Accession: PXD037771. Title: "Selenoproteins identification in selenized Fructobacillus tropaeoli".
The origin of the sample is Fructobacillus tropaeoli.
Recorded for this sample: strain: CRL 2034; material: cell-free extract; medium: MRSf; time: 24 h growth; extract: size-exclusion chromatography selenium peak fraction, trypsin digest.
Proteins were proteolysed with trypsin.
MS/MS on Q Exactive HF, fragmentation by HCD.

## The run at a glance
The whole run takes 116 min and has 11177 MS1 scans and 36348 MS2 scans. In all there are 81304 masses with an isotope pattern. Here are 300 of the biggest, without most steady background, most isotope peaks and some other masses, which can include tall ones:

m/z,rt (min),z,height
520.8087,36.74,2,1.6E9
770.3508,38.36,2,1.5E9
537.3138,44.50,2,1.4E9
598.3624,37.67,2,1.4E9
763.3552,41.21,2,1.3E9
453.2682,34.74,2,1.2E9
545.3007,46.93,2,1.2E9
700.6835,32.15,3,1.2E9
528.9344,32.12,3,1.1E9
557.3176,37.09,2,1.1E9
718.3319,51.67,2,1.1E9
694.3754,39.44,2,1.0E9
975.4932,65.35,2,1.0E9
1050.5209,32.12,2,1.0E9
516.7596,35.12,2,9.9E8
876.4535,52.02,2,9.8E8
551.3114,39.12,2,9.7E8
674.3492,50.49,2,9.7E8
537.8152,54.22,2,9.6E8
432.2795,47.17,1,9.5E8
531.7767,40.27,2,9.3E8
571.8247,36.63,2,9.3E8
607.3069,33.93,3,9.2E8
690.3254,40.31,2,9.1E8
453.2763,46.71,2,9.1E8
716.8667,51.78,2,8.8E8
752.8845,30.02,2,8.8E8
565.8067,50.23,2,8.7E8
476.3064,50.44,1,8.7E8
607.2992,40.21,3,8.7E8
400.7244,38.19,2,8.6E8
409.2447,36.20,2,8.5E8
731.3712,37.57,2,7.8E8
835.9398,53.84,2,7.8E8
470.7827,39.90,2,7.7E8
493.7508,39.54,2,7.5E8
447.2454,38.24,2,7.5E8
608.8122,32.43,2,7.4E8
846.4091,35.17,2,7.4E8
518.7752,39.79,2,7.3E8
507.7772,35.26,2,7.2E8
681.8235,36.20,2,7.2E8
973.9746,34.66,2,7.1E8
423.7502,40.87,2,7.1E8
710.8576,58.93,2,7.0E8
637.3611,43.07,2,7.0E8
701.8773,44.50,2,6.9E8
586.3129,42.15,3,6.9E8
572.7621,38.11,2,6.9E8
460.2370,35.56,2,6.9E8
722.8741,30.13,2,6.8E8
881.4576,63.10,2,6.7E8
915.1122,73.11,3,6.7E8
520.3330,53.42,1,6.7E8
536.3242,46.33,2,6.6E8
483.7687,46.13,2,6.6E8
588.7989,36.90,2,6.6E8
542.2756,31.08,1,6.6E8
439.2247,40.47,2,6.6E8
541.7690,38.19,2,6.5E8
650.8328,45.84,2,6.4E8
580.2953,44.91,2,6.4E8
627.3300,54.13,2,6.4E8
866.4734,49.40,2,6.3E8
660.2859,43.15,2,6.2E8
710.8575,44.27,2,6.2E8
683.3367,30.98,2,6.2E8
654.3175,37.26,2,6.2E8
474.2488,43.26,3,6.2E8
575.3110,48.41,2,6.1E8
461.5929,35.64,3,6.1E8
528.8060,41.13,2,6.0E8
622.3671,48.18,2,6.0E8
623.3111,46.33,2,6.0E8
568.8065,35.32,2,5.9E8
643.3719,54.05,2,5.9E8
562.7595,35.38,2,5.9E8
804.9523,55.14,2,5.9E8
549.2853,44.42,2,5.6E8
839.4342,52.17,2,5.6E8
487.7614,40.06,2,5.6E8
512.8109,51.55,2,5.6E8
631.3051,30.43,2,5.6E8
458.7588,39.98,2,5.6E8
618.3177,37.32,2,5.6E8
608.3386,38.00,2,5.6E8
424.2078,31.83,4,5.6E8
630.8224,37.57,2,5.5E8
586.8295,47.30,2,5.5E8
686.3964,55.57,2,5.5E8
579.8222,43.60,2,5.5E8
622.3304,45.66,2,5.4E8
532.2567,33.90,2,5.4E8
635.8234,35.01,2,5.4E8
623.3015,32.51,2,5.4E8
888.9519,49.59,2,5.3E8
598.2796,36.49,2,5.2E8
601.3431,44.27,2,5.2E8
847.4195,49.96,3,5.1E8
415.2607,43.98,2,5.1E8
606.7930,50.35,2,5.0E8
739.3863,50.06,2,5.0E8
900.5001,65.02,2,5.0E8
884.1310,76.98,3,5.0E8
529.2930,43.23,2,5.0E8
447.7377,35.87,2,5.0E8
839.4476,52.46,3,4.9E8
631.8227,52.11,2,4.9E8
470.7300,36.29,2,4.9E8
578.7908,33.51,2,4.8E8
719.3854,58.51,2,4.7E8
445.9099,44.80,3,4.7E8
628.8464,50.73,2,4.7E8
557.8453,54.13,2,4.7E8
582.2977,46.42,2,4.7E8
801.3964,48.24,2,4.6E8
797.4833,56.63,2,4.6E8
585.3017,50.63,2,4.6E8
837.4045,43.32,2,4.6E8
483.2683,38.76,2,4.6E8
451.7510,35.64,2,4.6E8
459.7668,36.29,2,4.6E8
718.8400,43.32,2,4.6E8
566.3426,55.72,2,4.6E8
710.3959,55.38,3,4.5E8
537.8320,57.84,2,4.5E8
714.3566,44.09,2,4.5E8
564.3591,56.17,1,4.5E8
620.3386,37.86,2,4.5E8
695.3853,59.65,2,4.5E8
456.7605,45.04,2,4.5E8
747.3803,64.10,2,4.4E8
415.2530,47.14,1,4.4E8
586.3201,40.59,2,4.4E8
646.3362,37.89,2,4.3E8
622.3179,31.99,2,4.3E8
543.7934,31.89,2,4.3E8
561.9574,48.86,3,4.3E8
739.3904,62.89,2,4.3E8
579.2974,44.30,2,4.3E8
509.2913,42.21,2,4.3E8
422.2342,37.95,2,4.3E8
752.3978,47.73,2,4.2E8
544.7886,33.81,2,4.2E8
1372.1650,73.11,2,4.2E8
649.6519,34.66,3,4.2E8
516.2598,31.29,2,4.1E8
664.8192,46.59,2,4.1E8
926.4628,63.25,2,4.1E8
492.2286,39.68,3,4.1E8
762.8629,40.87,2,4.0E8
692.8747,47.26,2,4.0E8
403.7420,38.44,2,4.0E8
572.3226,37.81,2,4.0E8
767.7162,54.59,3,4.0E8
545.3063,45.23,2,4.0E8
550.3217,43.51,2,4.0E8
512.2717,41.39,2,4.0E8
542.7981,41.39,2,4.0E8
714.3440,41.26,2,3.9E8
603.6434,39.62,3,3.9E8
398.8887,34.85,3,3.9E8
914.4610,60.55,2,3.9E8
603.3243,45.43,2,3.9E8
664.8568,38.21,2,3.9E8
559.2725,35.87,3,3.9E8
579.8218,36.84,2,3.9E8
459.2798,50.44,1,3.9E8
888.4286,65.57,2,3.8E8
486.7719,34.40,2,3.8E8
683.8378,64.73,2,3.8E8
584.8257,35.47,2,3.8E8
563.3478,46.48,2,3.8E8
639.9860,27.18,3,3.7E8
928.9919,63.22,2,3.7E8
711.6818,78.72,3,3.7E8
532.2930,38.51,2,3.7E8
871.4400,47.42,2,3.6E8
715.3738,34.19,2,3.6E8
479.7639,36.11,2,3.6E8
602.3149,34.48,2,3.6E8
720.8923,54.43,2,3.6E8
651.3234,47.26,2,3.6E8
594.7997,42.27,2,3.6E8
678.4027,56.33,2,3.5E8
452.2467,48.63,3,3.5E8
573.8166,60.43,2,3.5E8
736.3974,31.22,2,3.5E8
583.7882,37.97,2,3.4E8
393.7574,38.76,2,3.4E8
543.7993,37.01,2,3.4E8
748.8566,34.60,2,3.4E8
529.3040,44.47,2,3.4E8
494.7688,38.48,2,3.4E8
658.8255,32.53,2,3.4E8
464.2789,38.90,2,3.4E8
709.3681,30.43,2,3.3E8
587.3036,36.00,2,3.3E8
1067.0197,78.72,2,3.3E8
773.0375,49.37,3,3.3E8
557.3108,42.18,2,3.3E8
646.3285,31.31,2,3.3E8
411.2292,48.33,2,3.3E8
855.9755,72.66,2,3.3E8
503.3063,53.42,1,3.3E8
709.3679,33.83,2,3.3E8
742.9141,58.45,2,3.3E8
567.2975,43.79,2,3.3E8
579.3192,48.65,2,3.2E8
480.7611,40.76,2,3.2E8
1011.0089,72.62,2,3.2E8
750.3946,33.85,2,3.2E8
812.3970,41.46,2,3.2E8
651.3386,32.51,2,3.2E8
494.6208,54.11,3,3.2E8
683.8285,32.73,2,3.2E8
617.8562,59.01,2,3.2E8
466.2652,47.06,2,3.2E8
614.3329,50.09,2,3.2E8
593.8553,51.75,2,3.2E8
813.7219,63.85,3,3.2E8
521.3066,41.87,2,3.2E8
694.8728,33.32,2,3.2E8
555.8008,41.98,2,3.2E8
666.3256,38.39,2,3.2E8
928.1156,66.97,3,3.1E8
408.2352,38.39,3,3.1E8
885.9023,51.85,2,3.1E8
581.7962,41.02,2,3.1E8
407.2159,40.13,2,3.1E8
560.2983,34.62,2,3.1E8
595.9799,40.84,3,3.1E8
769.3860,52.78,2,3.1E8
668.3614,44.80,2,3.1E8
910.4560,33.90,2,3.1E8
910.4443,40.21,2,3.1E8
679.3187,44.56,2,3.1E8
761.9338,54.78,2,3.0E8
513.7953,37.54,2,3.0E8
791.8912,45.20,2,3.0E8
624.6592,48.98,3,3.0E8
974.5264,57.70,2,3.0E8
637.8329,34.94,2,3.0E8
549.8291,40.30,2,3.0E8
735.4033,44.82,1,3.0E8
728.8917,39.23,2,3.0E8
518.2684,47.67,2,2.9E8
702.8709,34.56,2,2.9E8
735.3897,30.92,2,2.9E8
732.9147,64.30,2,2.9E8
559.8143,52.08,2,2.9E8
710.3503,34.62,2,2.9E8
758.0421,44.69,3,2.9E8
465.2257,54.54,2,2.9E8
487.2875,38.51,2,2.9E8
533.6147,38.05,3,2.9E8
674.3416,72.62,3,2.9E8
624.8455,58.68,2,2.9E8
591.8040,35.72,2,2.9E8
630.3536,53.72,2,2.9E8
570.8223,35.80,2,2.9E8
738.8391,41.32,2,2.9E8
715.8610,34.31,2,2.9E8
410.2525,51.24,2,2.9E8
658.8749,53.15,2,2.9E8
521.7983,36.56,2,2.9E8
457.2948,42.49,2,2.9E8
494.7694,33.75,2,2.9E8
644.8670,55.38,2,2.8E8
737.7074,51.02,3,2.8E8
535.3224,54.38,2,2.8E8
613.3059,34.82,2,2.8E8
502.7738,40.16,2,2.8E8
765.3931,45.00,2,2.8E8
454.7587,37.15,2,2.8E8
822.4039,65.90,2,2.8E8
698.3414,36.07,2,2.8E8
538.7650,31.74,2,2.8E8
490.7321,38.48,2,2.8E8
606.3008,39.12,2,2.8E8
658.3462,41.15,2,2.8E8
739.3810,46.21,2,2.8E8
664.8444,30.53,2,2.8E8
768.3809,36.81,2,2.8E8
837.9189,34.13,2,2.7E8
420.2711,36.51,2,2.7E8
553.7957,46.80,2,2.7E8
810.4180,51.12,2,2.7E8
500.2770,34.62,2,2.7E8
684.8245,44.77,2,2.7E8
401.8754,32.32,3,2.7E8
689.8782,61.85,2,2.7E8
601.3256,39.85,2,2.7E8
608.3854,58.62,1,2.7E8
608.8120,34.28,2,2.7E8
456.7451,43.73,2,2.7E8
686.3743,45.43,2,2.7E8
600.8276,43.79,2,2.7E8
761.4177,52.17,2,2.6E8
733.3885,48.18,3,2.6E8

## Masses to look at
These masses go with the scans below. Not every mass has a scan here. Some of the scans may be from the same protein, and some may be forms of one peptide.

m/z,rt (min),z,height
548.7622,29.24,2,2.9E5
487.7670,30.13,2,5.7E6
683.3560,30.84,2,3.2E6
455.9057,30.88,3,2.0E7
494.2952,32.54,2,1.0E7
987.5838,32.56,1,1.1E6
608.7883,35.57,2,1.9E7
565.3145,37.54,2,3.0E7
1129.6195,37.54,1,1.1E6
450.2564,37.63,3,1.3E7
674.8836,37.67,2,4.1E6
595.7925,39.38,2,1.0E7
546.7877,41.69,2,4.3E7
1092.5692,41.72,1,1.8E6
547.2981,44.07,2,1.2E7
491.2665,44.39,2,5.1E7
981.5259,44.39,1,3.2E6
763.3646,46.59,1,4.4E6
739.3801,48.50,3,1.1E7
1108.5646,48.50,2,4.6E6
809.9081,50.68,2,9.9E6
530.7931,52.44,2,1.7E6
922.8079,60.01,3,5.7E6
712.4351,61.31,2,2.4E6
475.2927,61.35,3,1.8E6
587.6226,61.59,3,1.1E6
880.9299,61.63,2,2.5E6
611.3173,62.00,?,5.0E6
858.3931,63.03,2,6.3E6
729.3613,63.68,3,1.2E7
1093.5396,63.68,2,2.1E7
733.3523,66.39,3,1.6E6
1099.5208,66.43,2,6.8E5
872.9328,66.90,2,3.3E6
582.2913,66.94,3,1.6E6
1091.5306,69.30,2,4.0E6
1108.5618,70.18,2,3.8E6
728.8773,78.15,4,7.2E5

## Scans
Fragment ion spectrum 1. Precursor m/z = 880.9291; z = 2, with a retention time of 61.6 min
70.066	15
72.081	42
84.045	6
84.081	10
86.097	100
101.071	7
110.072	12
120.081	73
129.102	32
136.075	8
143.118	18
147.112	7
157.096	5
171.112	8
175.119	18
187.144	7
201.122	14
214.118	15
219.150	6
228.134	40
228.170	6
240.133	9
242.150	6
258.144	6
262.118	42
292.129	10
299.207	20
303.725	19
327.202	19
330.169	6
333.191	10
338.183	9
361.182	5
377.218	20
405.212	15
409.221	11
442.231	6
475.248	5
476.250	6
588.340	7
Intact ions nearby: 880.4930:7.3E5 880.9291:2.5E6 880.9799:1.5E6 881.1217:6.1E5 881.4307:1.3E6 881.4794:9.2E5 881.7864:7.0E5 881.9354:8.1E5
Labelled peaks:
immonium V: 72.081
immonium E-H2O: 84.045
immonium L/I: 86.097
immonium F: 120.081
immonium Y: 136.075
y1: 175.119
internal-VT: 201.122
b3: 262.118
internal-TDL: 330.169
a4: 333.191
y2: 338.183
b4: 361.182
internal-GFVT: 405.212
y3: 409.221
Best match: GGFVTDLVM[Oxidation]SESLAYR - high
Source protein: DeoR family (DeoR) (R53137_KAKDMLNK_00194, A0ABM9MMX2)

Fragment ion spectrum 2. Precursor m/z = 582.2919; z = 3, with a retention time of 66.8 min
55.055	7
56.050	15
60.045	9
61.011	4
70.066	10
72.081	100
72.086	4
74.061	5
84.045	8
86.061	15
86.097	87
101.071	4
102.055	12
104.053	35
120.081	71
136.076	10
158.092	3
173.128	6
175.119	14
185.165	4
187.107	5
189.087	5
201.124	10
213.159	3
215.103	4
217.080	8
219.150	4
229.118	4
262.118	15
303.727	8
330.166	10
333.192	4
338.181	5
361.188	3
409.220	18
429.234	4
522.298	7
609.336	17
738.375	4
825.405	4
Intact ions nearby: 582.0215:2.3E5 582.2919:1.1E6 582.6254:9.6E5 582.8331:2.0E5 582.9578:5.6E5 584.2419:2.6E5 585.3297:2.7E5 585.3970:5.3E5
Against scan 1, the neutral mass is about 15.99 Da lighter. Shared peaks include that scan's b3, b4, y1, y2 and y3.
Labelled peaks:
immonium S: 60.045
immonium V: 72.081
immonium T: 74.061
immonium E-H2O: 84.045
immonium L/I: 86.097
immonium E: 102.055
immonium M: 104.053
immonium F: 120.081
immonium Y: 136.076
y1-NH3: 158.092
internal-VT-CO: 173.128
y1: 175.119
internal-LV-CO: 185.165
internal-TD-CO: 189.087
internal-VT: 201.124
internal-LV: 213.159
internal-TD: 217.080
internal-DL: 229.118
b3: 262.118
internal-TDL: 330.166
a4: 333.192
y2: 338.181
b4: 361.188
y3: 409.220
internal-VTDL: 429.234
y4: 522.298
y5: 609.336
y6: 738.375
y7: 825.405
Best match: GGFVTDLVMSESLAYR - very high
Source protein: DeoR family (DeoR) (R53137_KAKDMLNK_00194, A0ABM9MMX2)

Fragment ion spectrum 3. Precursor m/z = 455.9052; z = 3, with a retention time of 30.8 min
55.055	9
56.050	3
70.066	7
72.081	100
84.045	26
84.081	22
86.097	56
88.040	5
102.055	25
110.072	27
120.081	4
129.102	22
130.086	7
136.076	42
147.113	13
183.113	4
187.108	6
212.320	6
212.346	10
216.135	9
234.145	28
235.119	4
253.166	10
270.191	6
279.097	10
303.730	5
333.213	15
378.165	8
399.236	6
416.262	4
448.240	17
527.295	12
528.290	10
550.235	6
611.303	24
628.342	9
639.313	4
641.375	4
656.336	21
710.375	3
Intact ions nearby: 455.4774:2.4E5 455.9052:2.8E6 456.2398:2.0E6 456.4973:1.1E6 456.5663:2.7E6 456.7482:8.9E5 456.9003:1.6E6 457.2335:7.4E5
Labelled peaks:
immonium V: 72.081
immonium E-H2O: 84.045
immonium K-NH3: 84.081
immonium L/I: 86.097
immonium D: 88.040
immonium E: 102.055
y1-H2O: 129.102
y1-NH3: 130.086
immonium Y: 136.076
y1: 147.113
internal-VS: 187.108
y2-H2O: 216.135
y2: 234.145
b2-NH3: 253.166
b2: 270.191
internal-YD: 279.097
y3: 333.213
internal-VYD: 378.165
b3: 399.236
y4: 448.240
b4: 527.295
y5: 611.303
a5: 628.342
b5-NH3: 639.313
b5: 656.336
y6: 710.375
Best match: LREQEVYDVSK - very high
Source protein: DUF421 family (YcaP) (FTRO_0040530, A0A3F3HFV4)

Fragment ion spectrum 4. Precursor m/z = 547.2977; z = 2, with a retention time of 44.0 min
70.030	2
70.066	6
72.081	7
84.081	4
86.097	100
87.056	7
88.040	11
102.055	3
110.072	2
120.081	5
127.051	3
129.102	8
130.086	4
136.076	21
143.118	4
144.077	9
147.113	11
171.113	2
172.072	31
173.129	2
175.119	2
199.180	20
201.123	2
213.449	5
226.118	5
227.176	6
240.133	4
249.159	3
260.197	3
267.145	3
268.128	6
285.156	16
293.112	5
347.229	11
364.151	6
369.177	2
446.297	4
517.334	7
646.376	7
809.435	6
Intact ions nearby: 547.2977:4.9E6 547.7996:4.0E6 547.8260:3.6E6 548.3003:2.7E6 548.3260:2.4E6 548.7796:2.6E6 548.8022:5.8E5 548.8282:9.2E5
Labelled peaks:
immonium V: 72.081
immonium K-NH3: 84.081
immonium L/I: 86.097
a1: 87.056
immonium E: 102.055
y1-H2O: 129.102
y1-NH3: 130.086
immonium Y: 136.076
internal-GL-CO: 143.118
a2: 144.077
y1: 147.113
internal-GL: 171.113
b2: 172.072
internal-SI-CO: 173.129
internal-SI: 201.123
y2: 260.197
b3-H2O: 267.145
b3-NH3: 268.128
b3: 285.156
internal-YE: 293.112
y3: 347.229
internal-YEA: 364.151
y4: 446.297
y5: 517.334
y6: 646.376
y7: 809.435
Best match: NGLYEAVSIK - very high
Source protein: DeoR family (DeoR) (R53137_KAKDMLNK_00194, A0ABM9MMX2)

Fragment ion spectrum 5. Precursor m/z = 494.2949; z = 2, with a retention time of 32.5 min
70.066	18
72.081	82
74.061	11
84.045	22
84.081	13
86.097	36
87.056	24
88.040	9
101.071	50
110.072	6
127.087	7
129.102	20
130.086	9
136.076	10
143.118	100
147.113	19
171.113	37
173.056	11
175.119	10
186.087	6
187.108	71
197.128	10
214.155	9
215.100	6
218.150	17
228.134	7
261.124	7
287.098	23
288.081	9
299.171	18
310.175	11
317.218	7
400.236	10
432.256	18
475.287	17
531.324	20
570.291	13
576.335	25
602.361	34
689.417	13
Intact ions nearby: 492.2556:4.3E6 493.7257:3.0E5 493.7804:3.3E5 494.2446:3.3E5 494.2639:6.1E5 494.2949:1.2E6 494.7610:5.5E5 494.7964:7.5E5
Labelled peaks:
immonium V: 72.081
immonium T: 74.061
immonium Q-NH3: 84.045
immonium K-NH3: 84.081
immonium L/I: 86.097
immonium Q: 101.071
y1-H2O: 129.102
y1-NH3: 130.086
a2: 143.118
y1: 147.113
b2: 171.113
y2: 218.150
internal-VQ: 228.134
b3: 299.171
y3: 317.218
y8-H2O++: 400.236
y5: 475.287
y6: 576.335
y7: 689.417
Best match: AVQLTGTVAK - very high
Source protein: rRNA methylase (FTRO_0070710, A0A3F3H4F4)
Likely co-fragmented peptide: DGNVAVTVGR/2 at m/z 494.27, with b2 173.056, y1 175.119, b3 287.098, y4 432.256, y5 531.324, y6 602.361

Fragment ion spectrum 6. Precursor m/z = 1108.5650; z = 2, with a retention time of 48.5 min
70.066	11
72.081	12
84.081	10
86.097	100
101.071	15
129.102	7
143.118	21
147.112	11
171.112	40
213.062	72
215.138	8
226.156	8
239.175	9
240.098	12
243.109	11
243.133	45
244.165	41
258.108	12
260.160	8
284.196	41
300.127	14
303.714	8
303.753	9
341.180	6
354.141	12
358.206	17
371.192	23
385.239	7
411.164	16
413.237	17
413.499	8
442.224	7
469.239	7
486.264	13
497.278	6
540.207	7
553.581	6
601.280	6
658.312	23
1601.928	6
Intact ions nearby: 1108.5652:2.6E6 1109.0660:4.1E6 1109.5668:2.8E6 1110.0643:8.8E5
Labelled peaks:
immonium P: 70.066
immonium V: 72.081
immonium K-NH3: 84.081
immonium L/I: 86.097
immonium Q: 101.071
y1-H2O: 129.102
a2: 143.118
y1: 147.112
b2: 171.112
internal-LT: 215.138
y2-H2O: 226.156
internal-EQ-H2O: 240.098
internal-QN: 243.109
internal-IE: 243.133
y2: 244.165
internal-EQ: 258.108
b3: 284.196
internal-QNG: 300.127
y3-NH3: 341.180
y3: 358.206
internal-IEQ: 371.192
b4: 413.237
y4-NH3: 469.239
y4: 486.264
y6: 658.312
Best match: AVIEQNGQLTVIEYGDQNPK - high
Source protein: DUF421 family (YcaP) (FTRO_0040530, A0A3F3HFV4)

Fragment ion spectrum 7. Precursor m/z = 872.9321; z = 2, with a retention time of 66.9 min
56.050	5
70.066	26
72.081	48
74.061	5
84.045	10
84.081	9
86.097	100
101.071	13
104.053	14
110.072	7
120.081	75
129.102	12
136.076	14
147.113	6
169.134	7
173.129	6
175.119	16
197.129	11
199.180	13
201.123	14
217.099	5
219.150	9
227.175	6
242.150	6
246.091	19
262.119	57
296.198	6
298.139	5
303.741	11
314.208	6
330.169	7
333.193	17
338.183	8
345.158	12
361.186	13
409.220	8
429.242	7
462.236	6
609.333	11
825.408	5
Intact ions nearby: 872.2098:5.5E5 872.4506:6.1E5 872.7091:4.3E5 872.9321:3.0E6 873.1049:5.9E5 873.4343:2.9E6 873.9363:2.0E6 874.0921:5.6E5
The same neutral mass as scan 2, in a different charge state and at about the same time. Shared peaks include that scan's b3, b4, y1, y2, y3, y5 and y7.
Labelled peaks:
immonium V: 72.081
immonium T: 74.061
immonium E-H2O: 84.045
immonium L/I: 86.097
immonium M: 104.053
immonium F: 120.081
immonium Y: 136.076
internal-VT-CO: 173.129
y1: 175.119
internal-VT: 201.123
b3: 262.119
a4: 333.193
y2: 338.183
b4: 361.186
y3: 409.220
b5: 462.236
y5: 609.333
y7: 825.408
Best match: GGFVTDLVMSESLAYR - very high
Source protein: DeoR family (DeoR) (R53137_KAKDMLNK_00194, A0ABM9MMX2)

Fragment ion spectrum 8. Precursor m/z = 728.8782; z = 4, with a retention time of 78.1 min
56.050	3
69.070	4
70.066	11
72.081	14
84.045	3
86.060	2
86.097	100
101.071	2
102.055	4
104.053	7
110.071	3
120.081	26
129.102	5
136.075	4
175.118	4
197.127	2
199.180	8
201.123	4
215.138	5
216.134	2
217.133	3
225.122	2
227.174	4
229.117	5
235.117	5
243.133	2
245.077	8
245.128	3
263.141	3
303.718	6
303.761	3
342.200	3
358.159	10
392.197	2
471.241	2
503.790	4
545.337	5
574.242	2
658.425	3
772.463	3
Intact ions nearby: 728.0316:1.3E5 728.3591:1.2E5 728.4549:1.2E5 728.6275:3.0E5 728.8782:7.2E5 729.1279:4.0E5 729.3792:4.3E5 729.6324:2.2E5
Labelled peaks:
immonium P: 70.066
immonium E-H2O: 84.045
immonium L/I: 86.097
immonium E: 102.055
immonium H: 110.071
immonium F: 120.081
y1: 175.118
internal-LI-CO: 199.180
internal-SI: 201.123
internal-EI-CO: 215.138
b2: 216.134
internal-PF-CO: 217.133
internal-EI-H2O: 225.122
internal-LI: 227.174
internal-LD: 229.117
internal-PH: 235.117
internal-EI: 243.133
internal-ED: 245.077
internal-PF: 245.128
internal-ILD: 342.200
internal-LDE: 358.159
internal-PFF: 392.197
internal-ILDE: 471.241
y9++: 503.790
y5: 545.337
b5: 574.242
y6: 658.425
y7: 772.463
Best match: SKNEDPFFLILDEIEDPHNLGSILR with an M+1 precursor - high
Source protein: rRNA methylase (FTRO_0070710, A0A3F3H4F4)

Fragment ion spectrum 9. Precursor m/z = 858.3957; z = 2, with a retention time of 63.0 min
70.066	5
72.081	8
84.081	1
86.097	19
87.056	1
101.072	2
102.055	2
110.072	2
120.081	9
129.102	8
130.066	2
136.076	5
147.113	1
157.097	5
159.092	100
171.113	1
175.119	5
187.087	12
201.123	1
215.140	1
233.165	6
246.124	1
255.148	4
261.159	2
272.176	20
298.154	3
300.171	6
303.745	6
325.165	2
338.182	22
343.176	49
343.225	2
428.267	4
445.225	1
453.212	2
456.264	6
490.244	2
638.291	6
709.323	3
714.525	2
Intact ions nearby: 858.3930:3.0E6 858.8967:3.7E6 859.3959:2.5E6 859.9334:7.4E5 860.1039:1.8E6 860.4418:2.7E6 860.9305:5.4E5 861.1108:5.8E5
Labelled peaks:
immonium V: 72.081
immonium L/I: 86.097
immonium Q: 101.072
immonium F: 120.081
a2: 129.102
immonium Y: 136.076
b2: 157.097
immonium W: 159.092
y1: 175.119
internal-IF-CO: 233.165
internal-IF: 261.159
internal-WI-CO: 272.176
internal-WI: 300.171
b3-H2O: 325.165
y2: 338.182
b3: 343.176
a4: 428.267
y3: 453.212
b4: 456.264
y5: 638.291
y6: 709.323
Best match: GVWIFGTDMAGQDYR - very high
Source protein: rRNA methylase (FTRO_0070710, A0A3F3H4F4)

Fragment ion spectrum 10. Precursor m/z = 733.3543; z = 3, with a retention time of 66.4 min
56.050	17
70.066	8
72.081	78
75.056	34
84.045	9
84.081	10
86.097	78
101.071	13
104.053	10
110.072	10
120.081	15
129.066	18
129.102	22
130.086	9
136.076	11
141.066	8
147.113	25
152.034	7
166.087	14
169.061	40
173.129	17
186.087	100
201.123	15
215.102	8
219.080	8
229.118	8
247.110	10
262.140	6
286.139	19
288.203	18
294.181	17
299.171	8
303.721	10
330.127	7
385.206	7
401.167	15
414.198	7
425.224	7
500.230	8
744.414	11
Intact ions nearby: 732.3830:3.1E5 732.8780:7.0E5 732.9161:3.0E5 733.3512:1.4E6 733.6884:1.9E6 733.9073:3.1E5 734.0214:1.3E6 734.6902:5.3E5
Labelled peaks:
immonium V: 72.081
immonium Q-NH3: 84.045
immonium K-NH3: 84.081
immonium L/I: 86.097
immonium Q: 101.071
immonium M: 104.053
immonium F: 120.081
internal-AG: 129.066
y1-H2O: 129.102
y1-NH3: 130.086
y1: 147.113
b2-NH3: 169.061
b2: 186.087
internal-ID-CO: 201.123
internal-DV: 215.102
internal-M[Oxidation]A: 219.080
internal-ID: 229.118
internal-VM[Oxidation]: 247.110
internal-VDA: 286.139
y2: 294.181
b3: 299.171
internal-DVD: 330.127
internal-VDAV: 385.206
internal-DVDA: 401.167
b4: 414.198
y3: 425.224
Best match: GQIDVDAVVM[Oxidation]AGQSASDLMFK - high
Source protein: DUF421 family (YcaP) (FTRO_0040530, A0A3F3HFV4)

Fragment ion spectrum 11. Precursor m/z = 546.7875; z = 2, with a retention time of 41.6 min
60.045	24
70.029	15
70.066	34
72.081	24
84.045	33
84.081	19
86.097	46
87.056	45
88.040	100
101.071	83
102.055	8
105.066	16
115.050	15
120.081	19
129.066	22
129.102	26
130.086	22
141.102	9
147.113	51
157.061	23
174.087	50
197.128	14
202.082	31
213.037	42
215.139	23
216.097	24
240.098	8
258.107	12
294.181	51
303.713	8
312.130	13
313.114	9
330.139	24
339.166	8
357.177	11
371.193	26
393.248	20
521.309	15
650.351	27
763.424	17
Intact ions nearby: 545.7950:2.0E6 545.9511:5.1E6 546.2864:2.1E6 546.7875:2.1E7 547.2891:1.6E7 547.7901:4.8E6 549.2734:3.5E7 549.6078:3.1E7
Labelled peaks:
immonium S: 60.045
immonium V: 72.081
immonium E-H2O: 84.045
immonium K-NH3: 84.081
immonium L/I: 86.097
a1: 87.056
immonium Q: 101.071
immonium E: 102.055
immonium F: 120.081
y1-H2O: 129.102
y1-NH3: 130.086
y1: 147.113
a2: 174.087
b2: 202.082
internal-SQ: 216.097
internal-EQ-H2O: 240.098
internal-EQ: 258.107
y2: 294.181
b3-H2O: 312.130
b3-NH3: 313.114
b3: 330.139
internal-EQV-H2O: 339.166
internal-EQV: 357.177
internal-QLE: 371.193
y3: 393.248
y4: 521.309
y5: 650.351
Best match: NSQLEQVFK - very high
Source protein: DeoR family (DeoR) (R53137_KAKDMLNK_00194, A0ABM9MMX2)

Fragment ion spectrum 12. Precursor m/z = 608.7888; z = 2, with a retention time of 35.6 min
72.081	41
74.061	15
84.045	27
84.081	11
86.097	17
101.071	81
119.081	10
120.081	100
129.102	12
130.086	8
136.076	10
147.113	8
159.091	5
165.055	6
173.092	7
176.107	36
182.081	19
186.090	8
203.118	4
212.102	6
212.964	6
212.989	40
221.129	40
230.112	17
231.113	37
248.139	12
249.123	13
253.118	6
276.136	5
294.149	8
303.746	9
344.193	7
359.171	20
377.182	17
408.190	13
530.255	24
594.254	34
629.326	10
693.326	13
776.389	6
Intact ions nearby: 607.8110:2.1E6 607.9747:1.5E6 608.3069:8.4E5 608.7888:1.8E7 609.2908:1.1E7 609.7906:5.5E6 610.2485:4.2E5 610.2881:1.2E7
Labelled peaks:
immonium V: 72.081
immonium T: 74.061
immonium E-H2O: 84.045
immonium K-NH3: 84.081
immonium Q: 101.071
immonium F: 120.081
y1-H2O: 129.102
y1-NH3: 130.086
y1: 147.113
internal-TQ-H2O: 212.102
a2: 221.129
internal-TQ: 230.112
b2-H2O: 231.113
b2: 249.123
y2-H2O: 276.136
y2: 294.149
y3-CH4SO: 344.193
b3-H2O: 359.171
b3: 377.182
y3: 408.190
y5-CH4SO: 530.255
y5: 594.254
y6-CH4SO: 629.326
y6: 693.326
y7-CH4SO: 776.389
Best match: FTQFVGENM[Oxidation]K - very high
Source protein: DeoR family (DeoR) (R53137_KAKDMLNK_00194, A0ABM9MMX2)

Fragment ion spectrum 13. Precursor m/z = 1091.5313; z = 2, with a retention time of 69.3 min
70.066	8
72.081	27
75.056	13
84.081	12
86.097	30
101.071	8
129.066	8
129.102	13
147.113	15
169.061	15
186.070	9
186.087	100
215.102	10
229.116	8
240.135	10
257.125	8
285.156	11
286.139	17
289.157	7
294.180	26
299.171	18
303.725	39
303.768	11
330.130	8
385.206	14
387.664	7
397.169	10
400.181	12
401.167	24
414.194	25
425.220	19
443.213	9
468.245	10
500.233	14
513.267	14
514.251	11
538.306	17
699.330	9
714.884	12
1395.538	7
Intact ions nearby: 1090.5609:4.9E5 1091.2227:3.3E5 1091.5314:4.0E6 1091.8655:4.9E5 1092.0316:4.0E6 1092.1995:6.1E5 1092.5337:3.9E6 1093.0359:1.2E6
Relative to scan 10, the neutral mass is about 15.99 Da lighter. Shared peaks include that scan's b2, b3, b4, y1, y2 and y3.
Labelled peaks:
immonium V: 72.081
immonium K-NH3: 84.081
immonium L/I: 86.097
immonium Q: 101.071
internal-AG: 129.066
y1-H2O: 129.102
y1: 147.113
b2-NH3: 169.061
b2: 186.087
internal-DV: 215.102
internal-ID: 229.116
internal-AGQ: 257.125
internal-VDA: 286.139
y2: 294.180
b3: 299.171
internal-DVD: 330.130
internal-VDAV: 385.206
b4-NH3: 397.169
internal-DVDA: 401.167
b4: 414.194
y3: 425.220
internal-IDVD: 443.213
b5: 513.267
y4: 538.306
b7: 699.330
Best match: GQIDVDAVVMAGQSASDLMFK - high
Source protein: DUF421 family (YcaP) (FTRO_0040530, A0A3F3HFV4)

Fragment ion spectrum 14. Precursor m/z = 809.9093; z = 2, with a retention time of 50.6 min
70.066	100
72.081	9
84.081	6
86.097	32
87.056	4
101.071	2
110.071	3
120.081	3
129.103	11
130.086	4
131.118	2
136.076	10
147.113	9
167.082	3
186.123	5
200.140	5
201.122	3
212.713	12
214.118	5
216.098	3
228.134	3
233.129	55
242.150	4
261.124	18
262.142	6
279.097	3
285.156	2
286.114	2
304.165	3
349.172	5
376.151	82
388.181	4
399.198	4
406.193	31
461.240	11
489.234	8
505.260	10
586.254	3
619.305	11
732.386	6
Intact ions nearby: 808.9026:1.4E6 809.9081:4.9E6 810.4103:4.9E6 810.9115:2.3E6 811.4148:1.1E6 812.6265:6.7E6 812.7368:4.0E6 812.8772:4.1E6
Labelled peaks:
immonium P: 70.066
immonium V: 72.081
immonium K-NH3: 84.081
immonium L/I: 86.097
immonium N: 87.056
y1-H2O: 129.103
y1-NH3: 130.086
immonium Y: 136.076
y1: 147.113
internal-NV-CO: 186.123
internal-IN-CO: 200.140
internal-NV: 214.118
internal-IN: 228.134
a2: 233.129
b2: 261.124
y2: 262.142
internal-YD: 279.097
internal-ING: 285.156
internal-NGN: 286.114
y3: 349.172
b3: 376.151
y4-H2O: 388.181
internal-INGN: 399.198
y4: 406.193
a4: 461.240
b4: 489.234
y5: 505.260
b5-NH3: 586.254
y6: 619.305
y7: 732.386
Best match: PYDINGNILNVGSDK - very high
Source protein: DeoR family (DeoR) (R53137_KAKDMLNK_00194, A0ABM9MMX2)

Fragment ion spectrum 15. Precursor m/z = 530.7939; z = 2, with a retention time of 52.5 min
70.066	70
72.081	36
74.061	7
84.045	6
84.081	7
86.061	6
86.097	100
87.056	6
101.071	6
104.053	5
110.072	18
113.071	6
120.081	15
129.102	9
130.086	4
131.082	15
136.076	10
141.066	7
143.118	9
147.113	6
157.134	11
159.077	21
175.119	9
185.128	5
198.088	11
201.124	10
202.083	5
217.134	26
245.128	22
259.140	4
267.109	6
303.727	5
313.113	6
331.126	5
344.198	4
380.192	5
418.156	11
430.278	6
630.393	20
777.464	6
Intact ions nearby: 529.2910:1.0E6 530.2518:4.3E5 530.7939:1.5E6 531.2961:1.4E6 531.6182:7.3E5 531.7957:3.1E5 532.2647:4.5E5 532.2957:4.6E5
Labelled peaks:
immonium P: 70.066
immonium V: 72.081
immonium T: 74.061
immonium L/I: 86.097
immonium F: 120.081
internal-AL-CO: 157.134
a2: 159.077
y1: 175.119
internal-AL: 185.128
internal-VT: 201.124
internal-PF-CO: 217.134
internal-PF: 245.128
internal-PFV: 344.198
y4: 430.278
y6: 630.393
y7: 777.464
Best match: DAPFVTALAR - high
Source protein: Histidinol dehydrogenase (hisD, A0ABN9YMQ5)

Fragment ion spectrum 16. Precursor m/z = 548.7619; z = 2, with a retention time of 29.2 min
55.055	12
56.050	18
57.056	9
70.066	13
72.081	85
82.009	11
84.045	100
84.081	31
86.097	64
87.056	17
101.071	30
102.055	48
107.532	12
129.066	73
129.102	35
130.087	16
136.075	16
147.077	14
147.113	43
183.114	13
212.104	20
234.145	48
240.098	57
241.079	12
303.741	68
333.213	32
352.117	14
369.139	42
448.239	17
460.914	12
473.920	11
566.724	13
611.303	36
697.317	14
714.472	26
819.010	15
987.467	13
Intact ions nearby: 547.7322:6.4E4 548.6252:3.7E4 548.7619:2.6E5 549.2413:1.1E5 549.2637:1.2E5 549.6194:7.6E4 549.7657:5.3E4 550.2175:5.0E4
Relative to scan 3, this peptide measures about 269.18 Da lighter. The peaks in common include that scan's y1, y2, y3, y4 and y5.
Labelled peaks:
immonium V: 72.081
immonium E-H2O: 84.045
immonium K-NH3: 84.081
immonium Q: 101.071
a1: 102.055
y1-H2O: 129.102
y1-NH3: 130.087
immonium Y: 136.075
y1: 147.113
y2: 234.145
b2-H2O: 240.098
b2-NH3: 241.079
y3: 333.213
b3-H2O: 369.139
y4: 448.239
y5: 611.303
Best match: EQEVYDVSK - high
Source protein: DUF421 family (YcaP) (FTRO_0040530, A0A3F3HFV4)

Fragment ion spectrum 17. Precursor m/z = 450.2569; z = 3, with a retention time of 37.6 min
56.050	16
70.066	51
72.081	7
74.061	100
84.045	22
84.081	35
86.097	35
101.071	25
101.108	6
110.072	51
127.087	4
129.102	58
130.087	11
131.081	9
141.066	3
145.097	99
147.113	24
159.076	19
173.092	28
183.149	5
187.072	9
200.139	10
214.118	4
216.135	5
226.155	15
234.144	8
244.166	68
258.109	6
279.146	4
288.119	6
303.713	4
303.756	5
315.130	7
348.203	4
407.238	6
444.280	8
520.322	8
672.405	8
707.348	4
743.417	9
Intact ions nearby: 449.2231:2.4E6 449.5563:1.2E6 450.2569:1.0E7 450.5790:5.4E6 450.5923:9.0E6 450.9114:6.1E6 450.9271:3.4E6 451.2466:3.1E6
Labelled peaks:
immonium P: 70.066
immonium V: 72.081
y1++: 74.061
immonium K-NH3: 84.081
immonium L/I: 86.097
immonium K: 101.108
immonium H: 110.072
y1-H2O: 129.102
y1-NH3: 130.087
a2: 145.097
y1: 147.113
internal-AD-CO: 159.076
b2: 173.092
internal-AD: 187.072
y2-H2O: 226.155
y2: 244.166
internal-ADA: 258.109
b3: 288.119
internal-DAAG: 315.130
internal-HGVI: 407.238
Best match: TADAAGVHGVIIPK - high
Source protein: rRNA methylase (FTRO_0070710, A0A3F3H4F4)

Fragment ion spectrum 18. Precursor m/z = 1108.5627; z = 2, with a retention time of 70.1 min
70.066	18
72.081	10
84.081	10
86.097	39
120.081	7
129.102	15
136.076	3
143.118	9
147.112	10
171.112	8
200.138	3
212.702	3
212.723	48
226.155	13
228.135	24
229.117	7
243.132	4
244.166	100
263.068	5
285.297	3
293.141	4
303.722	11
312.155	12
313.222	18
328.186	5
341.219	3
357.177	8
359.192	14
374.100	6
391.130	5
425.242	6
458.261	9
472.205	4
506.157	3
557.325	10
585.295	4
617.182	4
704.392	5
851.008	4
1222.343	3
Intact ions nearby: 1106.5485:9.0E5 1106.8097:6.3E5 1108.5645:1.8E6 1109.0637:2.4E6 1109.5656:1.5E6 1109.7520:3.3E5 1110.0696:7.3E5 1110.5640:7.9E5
Same precursor as scan 6, but 22 min later. Shared peaks include scan 6's b2, y1 and y2.
Labelled peaks:
immonium P: 70.066
immonium V: 72.081
immonium K-NH3: 84.081
immonium L/I: 86.097
y1-H2O: 129.102
immonium Y: 136.076
a2: 143.118
y1: 147.112
b2: 171.112
y2-H2O: 226.155
internal-IE: 243.132
y2: 244.166
Best match: AVIEQNGQLTVIEYGDQNPK - low
Source protein: DUF421 family (YcaP) (FTRO_0040530, A0A3F3HFV4), if the peptide is right

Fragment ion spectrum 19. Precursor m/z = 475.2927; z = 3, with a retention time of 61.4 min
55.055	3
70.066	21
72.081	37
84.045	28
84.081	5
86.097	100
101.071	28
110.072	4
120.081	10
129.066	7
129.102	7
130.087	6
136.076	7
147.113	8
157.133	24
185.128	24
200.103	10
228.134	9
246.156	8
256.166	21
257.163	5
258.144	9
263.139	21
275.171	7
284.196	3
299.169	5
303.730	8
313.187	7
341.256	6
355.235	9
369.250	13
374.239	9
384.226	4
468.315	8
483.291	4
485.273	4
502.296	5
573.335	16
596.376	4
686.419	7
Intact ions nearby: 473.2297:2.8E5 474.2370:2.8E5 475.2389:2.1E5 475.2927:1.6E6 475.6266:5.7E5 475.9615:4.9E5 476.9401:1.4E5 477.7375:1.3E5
Labelled peaks:
immonium V: 72.081
immonium Q-NH3: 84.045
immonium K-NH3: 84.081
immonium L/I: 86.097
immonium Q: 101.071
y1-H2O: 129.102
y1-NH3: 130.087
y1: 147.113
a2: 157.133
b2: 185.128
internal-QA: 200.103
internal-VQ: 228.134
b3: 256.166
y2-NH3: 258.144
y2: 275.171
internal-ALV: 284.196
internal-VQA: 299.169
internal-LAQ: 313.187
a4: 341.256
internal-AALV: 355.235
b4: 369.250
y3: 374.239
internal-QAAL: 384.226
b5: 468.315
y4-NH3: 485.273
y4: 502.296
y5: 573.335
b6: 596.376
y6: 686.419
Best match: LAALVQAALAQVQK - very high
Source protein: Flavodoxin (FTRO_0012330, A0A3F3H0N7)

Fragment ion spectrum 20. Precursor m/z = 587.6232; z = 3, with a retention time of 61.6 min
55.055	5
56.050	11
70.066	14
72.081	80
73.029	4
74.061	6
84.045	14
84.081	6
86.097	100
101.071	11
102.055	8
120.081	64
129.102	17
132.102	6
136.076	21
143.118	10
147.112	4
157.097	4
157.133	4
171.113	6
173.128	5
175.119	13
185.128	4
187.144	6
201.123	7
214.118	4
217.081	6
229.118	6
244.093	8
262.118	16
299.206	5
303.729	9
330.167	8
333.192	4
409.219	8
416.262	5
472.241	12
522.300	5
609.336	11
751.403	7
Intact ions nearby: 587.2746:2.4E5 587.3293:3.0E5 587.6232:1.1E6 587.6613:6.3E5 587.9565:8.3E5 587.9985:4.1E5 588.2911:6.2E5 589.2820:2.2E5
Same neutral mass as scan 1, in a different charge state and at about the same time. Recurring here: that scan's b3, y1 and y3.
Labelled peaks:
immonium V: 72.081
immonium T: 74.061
immonium E-H2O: 84.045
immonium L/I: 86.097
immonium E: 102.055
immonium F: 120.081
immonium Y: 136.076
internal-LA-CO: 157.133
internal-VT-CO: 173.128
y1: 175.119
internal-LA: 185.128
internal-VT: 201.123
internal-TD: 217.081
internal-DL: 229.118
b3: 262.118
internal-TDL: 330.167
y3: 409.219
y4: 522.300
y5: 609.336
Best match: GGFVTDLVM[Oxidation]SESLAYR - high
Source protein: DeoR family (DeoR) (R53137_KAKDMLNK_00194, A0ABM9MMX2)

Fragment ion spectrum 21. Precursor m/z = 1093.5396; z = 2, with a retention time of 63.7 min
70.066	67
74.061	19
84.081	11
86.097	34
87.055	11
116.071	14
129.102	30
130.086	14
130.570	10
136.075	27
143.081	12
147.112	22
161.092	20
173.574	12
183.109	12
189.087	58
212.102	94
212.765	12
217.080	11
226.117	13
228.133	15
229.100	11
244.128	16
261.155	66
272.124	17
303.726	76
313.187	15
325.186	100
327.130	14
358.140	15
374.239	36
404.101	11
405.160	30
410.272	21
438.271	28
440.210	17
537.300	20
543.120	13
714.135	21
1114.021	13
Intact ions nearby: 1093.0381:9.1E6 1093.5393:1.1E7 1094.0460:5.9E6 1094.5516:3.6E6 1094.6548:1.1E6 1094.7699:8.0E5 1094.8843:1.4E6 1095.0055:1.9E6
Labelled peaks:
immonium P: 70.066
immonium T: 74.061
immonium K-NH3: 84.081
immonium L/I: 86.097
immonium N: 87.055
y1-H2O: 129.102
y1-NH3: 130.086
immonium Y: 136.075
y1: 147.112
a2: 161.092
b2: 189.087
internal-PN: 212.102
internal-TD: 217.080
internal-NL: 228.133
y2-NH3: 244.128
y2: 261.155
b3-H2O: 272.124
internal-LAQ: 313.187
internal-PNL: 325.186
internal-YY: 327.130
y3: 374.239
b4: 405.160
internal-PNLL: 438.271
internal-DPNL: 440.210
y4: 537.300
Best match: STTDPNLLAQISEDYYLNK with an M+1 precursor - high
Source protein: DeoR family (DeoR) (R53137_KAKDMLNK_00194, A0ABM9MMX2)

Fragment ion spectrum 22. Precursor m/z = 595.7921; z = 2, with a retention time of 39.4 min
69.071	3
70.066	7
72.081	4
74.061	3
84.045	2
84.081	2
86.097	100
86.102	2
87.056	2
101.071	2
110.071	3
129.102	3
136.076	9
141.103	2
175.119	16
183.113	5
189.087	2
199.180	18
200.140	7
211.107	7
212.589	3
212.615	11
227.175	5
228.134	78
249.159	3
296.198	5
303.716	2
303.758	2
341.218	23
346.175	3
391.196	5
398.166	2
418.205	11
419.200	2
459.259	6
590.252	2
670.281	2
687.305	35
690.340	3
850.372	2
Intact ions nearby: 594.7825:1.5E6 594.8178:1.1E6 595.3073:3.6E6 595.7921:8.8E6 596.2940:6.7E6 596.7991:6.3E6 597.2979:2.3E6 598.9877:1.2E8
Labelled peaks:
immonium P: 70.066
immonium Q-NH3: 84.045
immonium L/I: 86.097
immonium N: 87.056
immonium Q: 101.071
immonium Y: 136.076
y1: 175.119
a2: 200.140
b2-NH3: 211.107
b2: 228.134
b3: 341.218
internal-NLY: 391.196
internal-PGDQ: 398.166
y3: 418.205
y5: 590.252
y6-NH3: 670.281
y6: 687.305
y7: 850.372
Best match: INLYPGDQDR - very high
Source protein: Flavodoxin (FTRO_0012330, A0A3F3H0N7)

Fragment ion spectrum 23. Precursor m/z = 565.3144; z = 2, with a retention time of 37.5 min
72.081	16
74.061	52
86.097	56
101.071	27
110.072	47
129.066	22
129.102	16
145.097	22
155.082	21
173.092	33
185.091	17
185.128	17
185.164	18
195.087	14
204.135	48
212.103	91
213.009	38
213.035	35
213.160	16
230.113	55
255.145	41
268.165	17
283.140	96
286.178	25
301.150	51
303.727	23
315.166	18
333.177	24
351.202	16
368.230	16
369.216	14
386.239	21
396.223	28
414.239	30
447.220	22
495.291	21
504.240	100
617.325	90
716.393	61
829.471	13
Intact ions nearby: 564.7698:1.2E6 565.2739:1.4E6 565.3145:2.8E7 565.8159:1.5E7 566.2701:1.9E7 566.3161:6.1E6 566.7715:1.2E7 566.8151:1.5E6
Labelled peaks:
immonium V: 72.081
immonium T: 74.061
immonium L/I: 86.097
a2: 101.071
b2: 129.066
y1-H2O: 129.102
internal-AT-CO: 145.097
internal-AT-H2O: 155.082
internal-AT: 173.092
internal-AL: 185.128
internal-LV-CO: 185.164
y2: 204.135
b3-H2O: 212.103
internal-LV: 213.160
b3: 230.113
internal-TAL-H2O: 268.165
b4-H2O: 283.140
internal-TAL: 286.178
b4: 301.150
y3-H2O: 315.166
y3: 333.177
a5: 386.239
b5-H2O: 396.223
b5: 414.239
y4: 447.220
b6-H2O: 495.291
y5: 504.240
y6: 617.325
y7: 716.393
y8: 829.471
Best match: GATALVIGNEGK - very high
Source protein: rRNA methylase (FTRO_0070710, A0A3F3H4F4)

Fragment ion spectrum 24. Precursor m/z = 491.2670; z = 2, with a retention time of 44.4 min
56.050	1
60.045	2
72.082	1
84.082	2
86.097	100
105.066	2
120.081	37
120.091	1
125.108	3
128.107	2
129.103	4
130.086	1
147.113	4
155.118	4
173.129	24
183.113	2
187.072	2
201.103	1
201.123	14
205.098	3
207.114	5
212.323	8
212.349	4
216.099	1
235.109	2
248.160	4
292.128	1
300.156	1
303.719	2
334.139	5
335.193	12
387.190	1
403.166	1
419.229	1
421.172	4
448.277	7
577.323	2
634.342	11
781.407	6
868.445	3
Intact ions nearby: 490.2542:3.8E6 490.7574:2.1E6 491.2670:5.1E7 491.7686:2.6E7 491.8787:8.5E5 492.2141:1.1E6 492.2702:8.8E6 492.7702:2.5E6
Labelled peaks:
immonium S: 60.045
immonium K-NH3: 84.082
immonium L/I: 86.097
immonium F: 120.081
y1-H2O: 129.103
y1-NH3: 130.086
y1: 147.113
a2: 173.129
b2-H2O: 183.113
internal-GE: 187.072
b2: 201.123
internal-FG: 205.098
internal-SF-CO: 207.114
internal-SF: 235.109
y2: 248.160
internal-SFG: 292.128
internal-GEI: 300.156
internal-FGE: 334.139
y3: 335.193
internal-GEIS: 387.190
internal-SFGE: 421.172
y4: 448.277
y5: 577.323
y6: 634.342
y7: 781.407
y8: 868.445
Best match: LSFGEISTK - very high
Source protein: DeoR family (DeoR) (R53137_KAKDMLNK_00194, A0ABM9MMX2)

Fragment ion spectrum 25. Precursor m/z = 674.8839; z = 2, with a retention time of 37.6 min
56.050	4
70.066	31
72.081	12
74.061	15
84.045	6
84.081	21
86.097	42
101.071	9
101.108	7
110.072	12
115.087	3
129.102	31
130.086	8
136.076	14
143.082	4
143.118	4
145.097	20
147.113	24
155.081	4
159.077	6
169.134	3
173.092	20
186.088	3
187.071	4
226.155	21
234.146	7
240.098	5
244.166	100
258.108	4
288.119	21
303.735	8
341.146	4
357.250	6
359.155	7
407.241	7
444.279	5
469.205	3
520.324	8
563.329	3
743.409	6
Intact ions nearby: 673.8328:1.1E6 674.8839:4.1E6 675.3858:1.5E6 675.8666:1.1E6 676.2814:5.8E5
The same neutral mass as scan 17, in a different charge state and at about the same time. Shared peaks include scan 17's b2, b3, y1 and y2.
Labelled peaks:
immonium P: 70.066
immonium V: 72.081
a1: 74.061
immonium K-NH3: 84.081
immonium L/I: 86.097
immonium K: 101.108
immonium H: 110.072
internal-AA-CO: 115.087
y1-H2O: 129.102
y1-NH3: 130.086
internal-AA: 143.082
a2: 145.097
y1: 147.113
b2-H2O: 155.081
internal-AD-CO: 159.077
b2: 173.092
internal-AD: 187.071
y2-H2O: 226.155
y2: 244.166
internal-ADA: 258.108
b3: 288.119
b4-H2O: 341.146
y3: 357.250
b4: 359.155
internal-HGVI: 407.241
b6-H2O: 469.205
Best match: TADAAGVHGVIIPK - high
Source protein: rRNA methylase (FTRO_0070710, A0A3F3H4F4)

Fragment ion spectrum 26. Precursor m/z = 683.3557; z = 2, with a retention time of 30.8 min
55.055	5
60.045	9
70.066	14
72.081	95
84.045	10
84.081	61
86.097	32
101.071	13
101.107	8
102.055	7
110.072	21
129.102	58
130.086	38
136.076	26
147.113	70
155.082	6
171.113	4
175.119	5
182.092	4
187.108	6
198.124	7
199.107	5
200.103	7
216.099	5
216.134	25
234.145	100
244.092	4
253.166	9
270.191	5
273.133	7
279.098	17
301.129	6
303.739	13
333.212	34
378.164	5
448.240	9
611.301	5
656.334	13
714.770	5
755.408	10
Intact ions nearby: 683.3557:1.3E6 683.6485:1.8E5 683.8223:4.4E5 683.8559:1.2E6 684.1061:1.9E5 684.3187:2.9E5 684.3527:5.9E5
The same neutral mass as scan 3, in a different charge state and at about the same time. Shared peaks include that scan's b2, b5, y1, y2, y3, y4 and y5.
Labelled peaks:
immonium S: 60.045
immonium V: 72.081
immonium E-H2O: 84.045
immonium K-NH3: 84.081
immonium L/I: 86.097
immonium Q: 101.071
immonium K: 101.107
immonium E: 102.055
y1-H2O: 129.102
y1-NH3: 130.086
immonium Y: 136.076
y1: 147.113
internal-VS: 187.108
y2-H2O: 216.134
y2: 234.145
b2-NH3: 253.166
b2: 270.191
internal-YD: 279.098
y3: 333.212
internal-VYD: 378.164
y4: 448.240
y5: 611.301
b5: 656.334
b6: 755.408
Best match: LREQEVYDVSK - very high
Source protein: DUF421 family (YcaP) (FTRO_0040530, A0A3F3HFV4)

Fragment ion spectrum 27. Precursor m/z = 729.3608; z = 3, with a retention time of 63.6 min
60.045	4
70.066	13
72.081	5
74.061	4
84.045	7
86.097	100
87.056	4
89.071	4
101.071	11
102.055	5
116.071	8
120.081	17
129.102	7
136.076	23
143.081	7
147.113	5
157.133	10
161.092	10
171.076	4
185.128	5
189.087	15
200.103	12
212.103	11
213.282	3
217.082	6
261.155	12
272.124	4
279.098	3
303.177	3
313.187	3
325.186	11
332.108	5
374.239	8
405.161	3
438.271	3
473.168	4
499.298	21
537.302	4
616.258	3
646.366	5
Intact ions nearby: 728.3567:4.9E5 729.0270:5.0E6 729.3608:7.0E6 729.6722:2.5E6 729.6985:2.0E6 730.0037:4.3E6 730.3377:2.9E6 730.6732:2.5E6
Labelled peaks:
a1: 60.045
immonium P: 70.066
y1++: 74.061
immonium E-H2O: 84.045
immonium L/I: 86.097
immonium N: 87.056
immonium Q: 101.071
immonium E: 102.055
y1-H2O: 129.102
immonium Y: 136.076
y1: 147.113
internal-LA-CO: 157.133
a2: 161.092
b2-H2O: 171.076
internal-LA: 185.128
b2: 189.087
internal-AQ: 200.103
internal-PN: 212.103
internal-TD: 217.082
y2: 261.155
b3-H2O: 272.124
internal-DY: 279.098
internal-LAQ: 313.187
internal-PNL: 325.186
internal-SED: 332.108
y3: 374.239
b4: 405.161
internal-PNLL: 438.271
y4: 537.302
b6: 616.258
Best match: STTDPNLLAQISEDYYLNK with an M+1 precursor - high
Source protein: DeoR family (DeoR) (R53137_KAKDMLNK_00194, A0ABM9MMX2)

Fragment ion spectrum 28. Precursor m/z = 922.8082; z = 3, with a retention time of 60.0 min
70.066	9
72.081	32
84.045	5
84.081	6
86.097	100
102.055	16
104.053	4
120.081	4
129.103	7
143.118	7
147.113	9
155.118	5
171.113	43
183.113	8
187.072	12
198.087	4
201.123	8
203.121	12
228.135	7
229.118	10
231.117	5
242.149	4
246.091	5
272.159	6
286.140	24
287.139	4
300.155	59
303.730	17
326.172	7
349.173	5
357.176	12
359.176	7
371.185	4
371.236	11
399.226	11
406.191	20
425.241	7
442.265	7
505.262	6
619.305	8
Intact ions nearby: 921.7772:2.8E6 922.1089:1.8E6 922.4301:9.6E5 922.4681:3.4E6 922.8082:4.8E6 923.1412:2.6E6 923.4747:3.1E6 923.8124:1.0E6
Labelled peaks:
immonium P: 70.066
immonium V: 72.081
immonium E-H2O: 84.045
immonium K-NH3: 84.081
immonium L/I: 86.097
immonium E: 102.055
immonium M: 104.053
y1-H2O: 129.103
a2: 143.118
y1: 147.113
b2: 171.113
internal-GE: 187.072
internal-EV-CO: 201.123
internal-IN: 228.135
internal-EV: 229.118
a3: 272.159
internal-GEV: 286.140
b3: 300.155
y3: 349.173
internal-GEVA: 357.176
internal-VAGM: 359.176
b4: 399.226
y4: 406.191
y5: 505.262
y6: 619.305
Best match: LGEVAGMIYGRPYDINGNILNVGSDK with an M+1 precursor - moderate or LGEVAGMIYGRPYDIN[Deamidated]GNILNVGSDK - very low
Source protein: DeoR family (DeoR) (R53137_KAKDMLNK_00194, A0ABM9MMX2)

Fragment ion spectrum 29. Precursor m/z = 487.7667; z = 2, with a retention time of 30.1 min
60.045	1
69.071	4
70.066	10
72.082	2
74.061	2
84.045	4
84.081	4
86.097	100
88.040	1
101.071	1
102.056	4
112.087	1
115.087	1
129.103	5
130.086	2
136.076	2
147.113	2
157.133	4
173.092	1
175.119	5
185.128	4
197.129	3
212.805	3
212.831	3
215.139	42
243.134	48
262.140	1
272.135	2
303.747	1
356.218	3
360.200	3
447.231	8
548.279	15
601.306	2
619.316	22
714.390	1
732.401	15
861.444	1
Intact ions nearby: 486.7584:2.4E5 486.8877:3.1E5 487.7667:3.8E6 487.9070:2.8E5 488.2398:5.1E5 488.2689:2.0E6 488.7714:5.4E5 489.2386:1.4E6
Labelled peaks:
immonium S: 60.045
immonium T: 74.061
immonium E-H2O: 84.045
immonium L/I: 86.097
immonium E: 102.056
immonium R-NH3: 112.087
internal-IA-CO: 157.133
internal-AT: 173.092
y1: 175.119
internal-IA: 185.128
a2: 215.139
b2: 243.134
y2-NH3: 272.135
b3: 356.218
y3: 360.200
y4: 447.231
y5: 548.279
y6-H2O: 601.306
y6: 619.316
y7-H2O: 714.390
y7: 732.401
y8: 861.444
Best match: IEIATSANR - very high
Source protein: DeoR family (DeoR) (R53137_KAKDMLNK_00194, A0ABM9MMX2)

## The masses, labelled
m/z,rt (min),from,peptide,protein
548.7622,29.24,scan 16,EQEVYDVSK,DUF421 family (YcaP) (A0A3F3HFV4)
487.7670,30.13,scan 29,IEIATSANR,DeoR family (DeoR) (A0ABM9MMX2)
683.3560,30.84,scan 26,LREQEVYDVSK,DUF421 family (YcaP) (A0A3F3HFV4)
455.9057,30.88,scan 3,LREQEVYDVSK,DUF421 family (YcaP) (A0A3F3HFV4)
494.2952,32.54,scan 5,AVQLTGTVAK,rRNA methylase (A0A3F3H4F4)
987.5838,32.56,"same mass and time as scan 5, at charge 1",AVQLTGTVAK,rRNA methylase (A0A3F3H4F4)
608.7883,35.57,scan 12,FTQFVGENM[Oxidation]K,DeoR family (DeoR) (A0ABM9MMX2)
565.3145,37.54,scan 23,GATALVIGNEGK,rRNA methylase (A0A3F3H4F4)
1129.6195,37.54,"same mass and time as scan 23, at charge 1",GATALVIGNEGK,rRNA methylase (A0A3F3H4F4)
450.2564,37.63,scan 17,TADAAGVHGVIIPK,rRNA methylase (A0A3F3H4F4)
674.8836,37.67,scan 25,TADAAGVHGVIIPK,rRNA methylase (A0A3F3H4F4)
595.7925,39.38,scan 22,INLYPGDQDR,Flavodoxin (A0A3F3H0N7)
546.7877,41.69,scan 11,NSQLEQVFK,DeoR family (DeoR) (A0ABM9MMX2)
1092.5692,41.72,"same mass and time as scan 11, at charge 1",NSQLEQVFK,DeoR family (DeoR) (A0ABM9MMX2)
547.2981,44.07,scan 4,NGLYEAVSIK,DeoR family (DeoR) (A0ABM9MMX2)
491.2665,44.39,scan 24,LSFGEISTK,DeoR family (DeoR) (A0ABM9MMX2)
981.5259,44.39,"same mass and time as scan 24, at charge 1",LSFGEISTK,DeoR family (DeoR) (A0ABM9MMX2)
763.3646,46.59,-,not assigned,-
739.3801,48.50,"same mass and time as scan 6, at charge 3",AVIEQNGQLTVIEYGDQNPK,DUF421 family (YcaP) (A0A3F3HFV4)
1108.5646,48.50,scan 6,AVIEQNGQLTVIEYGDQNPK,DUF421 family (YcaP) (A0A3F3HFV4)
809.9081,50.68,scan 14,PYDINGNILNVGSDK,DeoR family (DeoR) (A0ABM9MMX2)
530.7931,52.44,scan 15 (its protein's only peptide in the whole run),DAPFVTALAR,hisD (rests on one peptide)
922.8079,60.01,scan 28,LGEVAGMIYGRPYDINGNILNVGSDK with an M+1 precursor (uncertain),DeoR family (DeoR) (A0ABM9MMX2)
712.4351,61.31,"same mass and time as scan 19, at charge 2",LAALVQAALAQVQK,Flavodoxin (A0A3F3H0N7)
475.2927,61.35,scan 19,LAALVQAALAQVQK,Flavodoxin (A0A3F3H0N7)
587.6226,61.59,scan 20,GGFVTDLVM[Oxidation]SESLAYR,DeoR family (DeoR) (A0ABM9MMX2)
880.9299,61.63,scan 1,GGFVTDLVM[Oxidation]SESLAYR,DeoR family (DeoR) (A0ABM9MMX2)
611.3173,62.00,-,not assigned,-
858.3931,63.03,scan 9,GVWIFGTDMAGQDYR,rRNA methylase (A0A3F3H4F4)
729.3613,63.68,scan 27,STTDPNLLAQISEDYYLNK with an M+1 precursor,DeoR family (DeoR) (A0ABM9MMX2)
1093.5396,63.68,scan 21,STTDPNLLAQISEDYYLNK with an M+1 precursor,DeoR family (DeoR) (A0ABM9MMX2)
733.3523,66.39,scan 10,GQIDVDAVVM[Oxidation]AGQSASDLMFK,DUF421 family (YcaP) (A0A3F3HFV4)
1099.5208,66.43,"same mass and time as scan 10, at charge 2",GQIDVDAVVM[Oxidation]AGQSASDLMFK,DUF421 family (YcaP) (A0A3F3HFV4)
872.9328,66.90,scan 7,GGFVTDLVMSESLAYR,DeoR family (DeoR) (A0ABM9MMX2)
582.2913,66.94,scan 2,GGFVTDLVMSESLAYR,DeoR family (DeoR) (A0ABM9MMX2)
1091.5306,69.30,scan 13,GQIDVDAVVMAGQSASDLMFK,DUF421 family (YcaP) (A0A3F3HFV4)
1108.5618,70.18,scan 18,AVIEQNGQLTVIEYGDQNPK (uncertain),"DUF421 family (YcaP) (A0A3F3HFV4), if the peptide is right"
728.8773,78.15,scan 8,SKNEDPFFLILDEIEDPHNLGSILR with an M+1 precursor,rRNA methylase (A0A3F3H4F4)

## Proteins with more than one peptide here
- Scans 1, 2, 4, 7, 11, 12, 14, 20, 21, 24, 27, 28 and 29: 9 peptides of DeoR family (DeoR) (R53137_KAKDMLNK_00194, A0ABM9MMX2). These scans cover residues 2-29, 52-69, 137-146, 184-193, 234-259 and 293-308 of its 315 residues.
- Scans 3, 6, 10, 13, 16 and 26: 4 peptides of DUF421 family (YcaP) (FTRO_0040530, A0A3F3HFV4). These scans cover residues 101-132 and 136-155 of its 216 residues. Scan 18 may belong here too.
- Scans 5, 8, 9, 17, 23 and 25: 5 peptides of rRNA methylase (FTRO_0070710, A0A3F3H4F4). These scans cover residues 95-133, 136-145, 173-187 and 193-204 of its 249 residues.
- Scans 19 and 22: 2 peptides of Flavodoxin (FTRO_0012330, A0A3F3H0N7). These scans cover residues 128-137 and 140-153 of its 153 residues.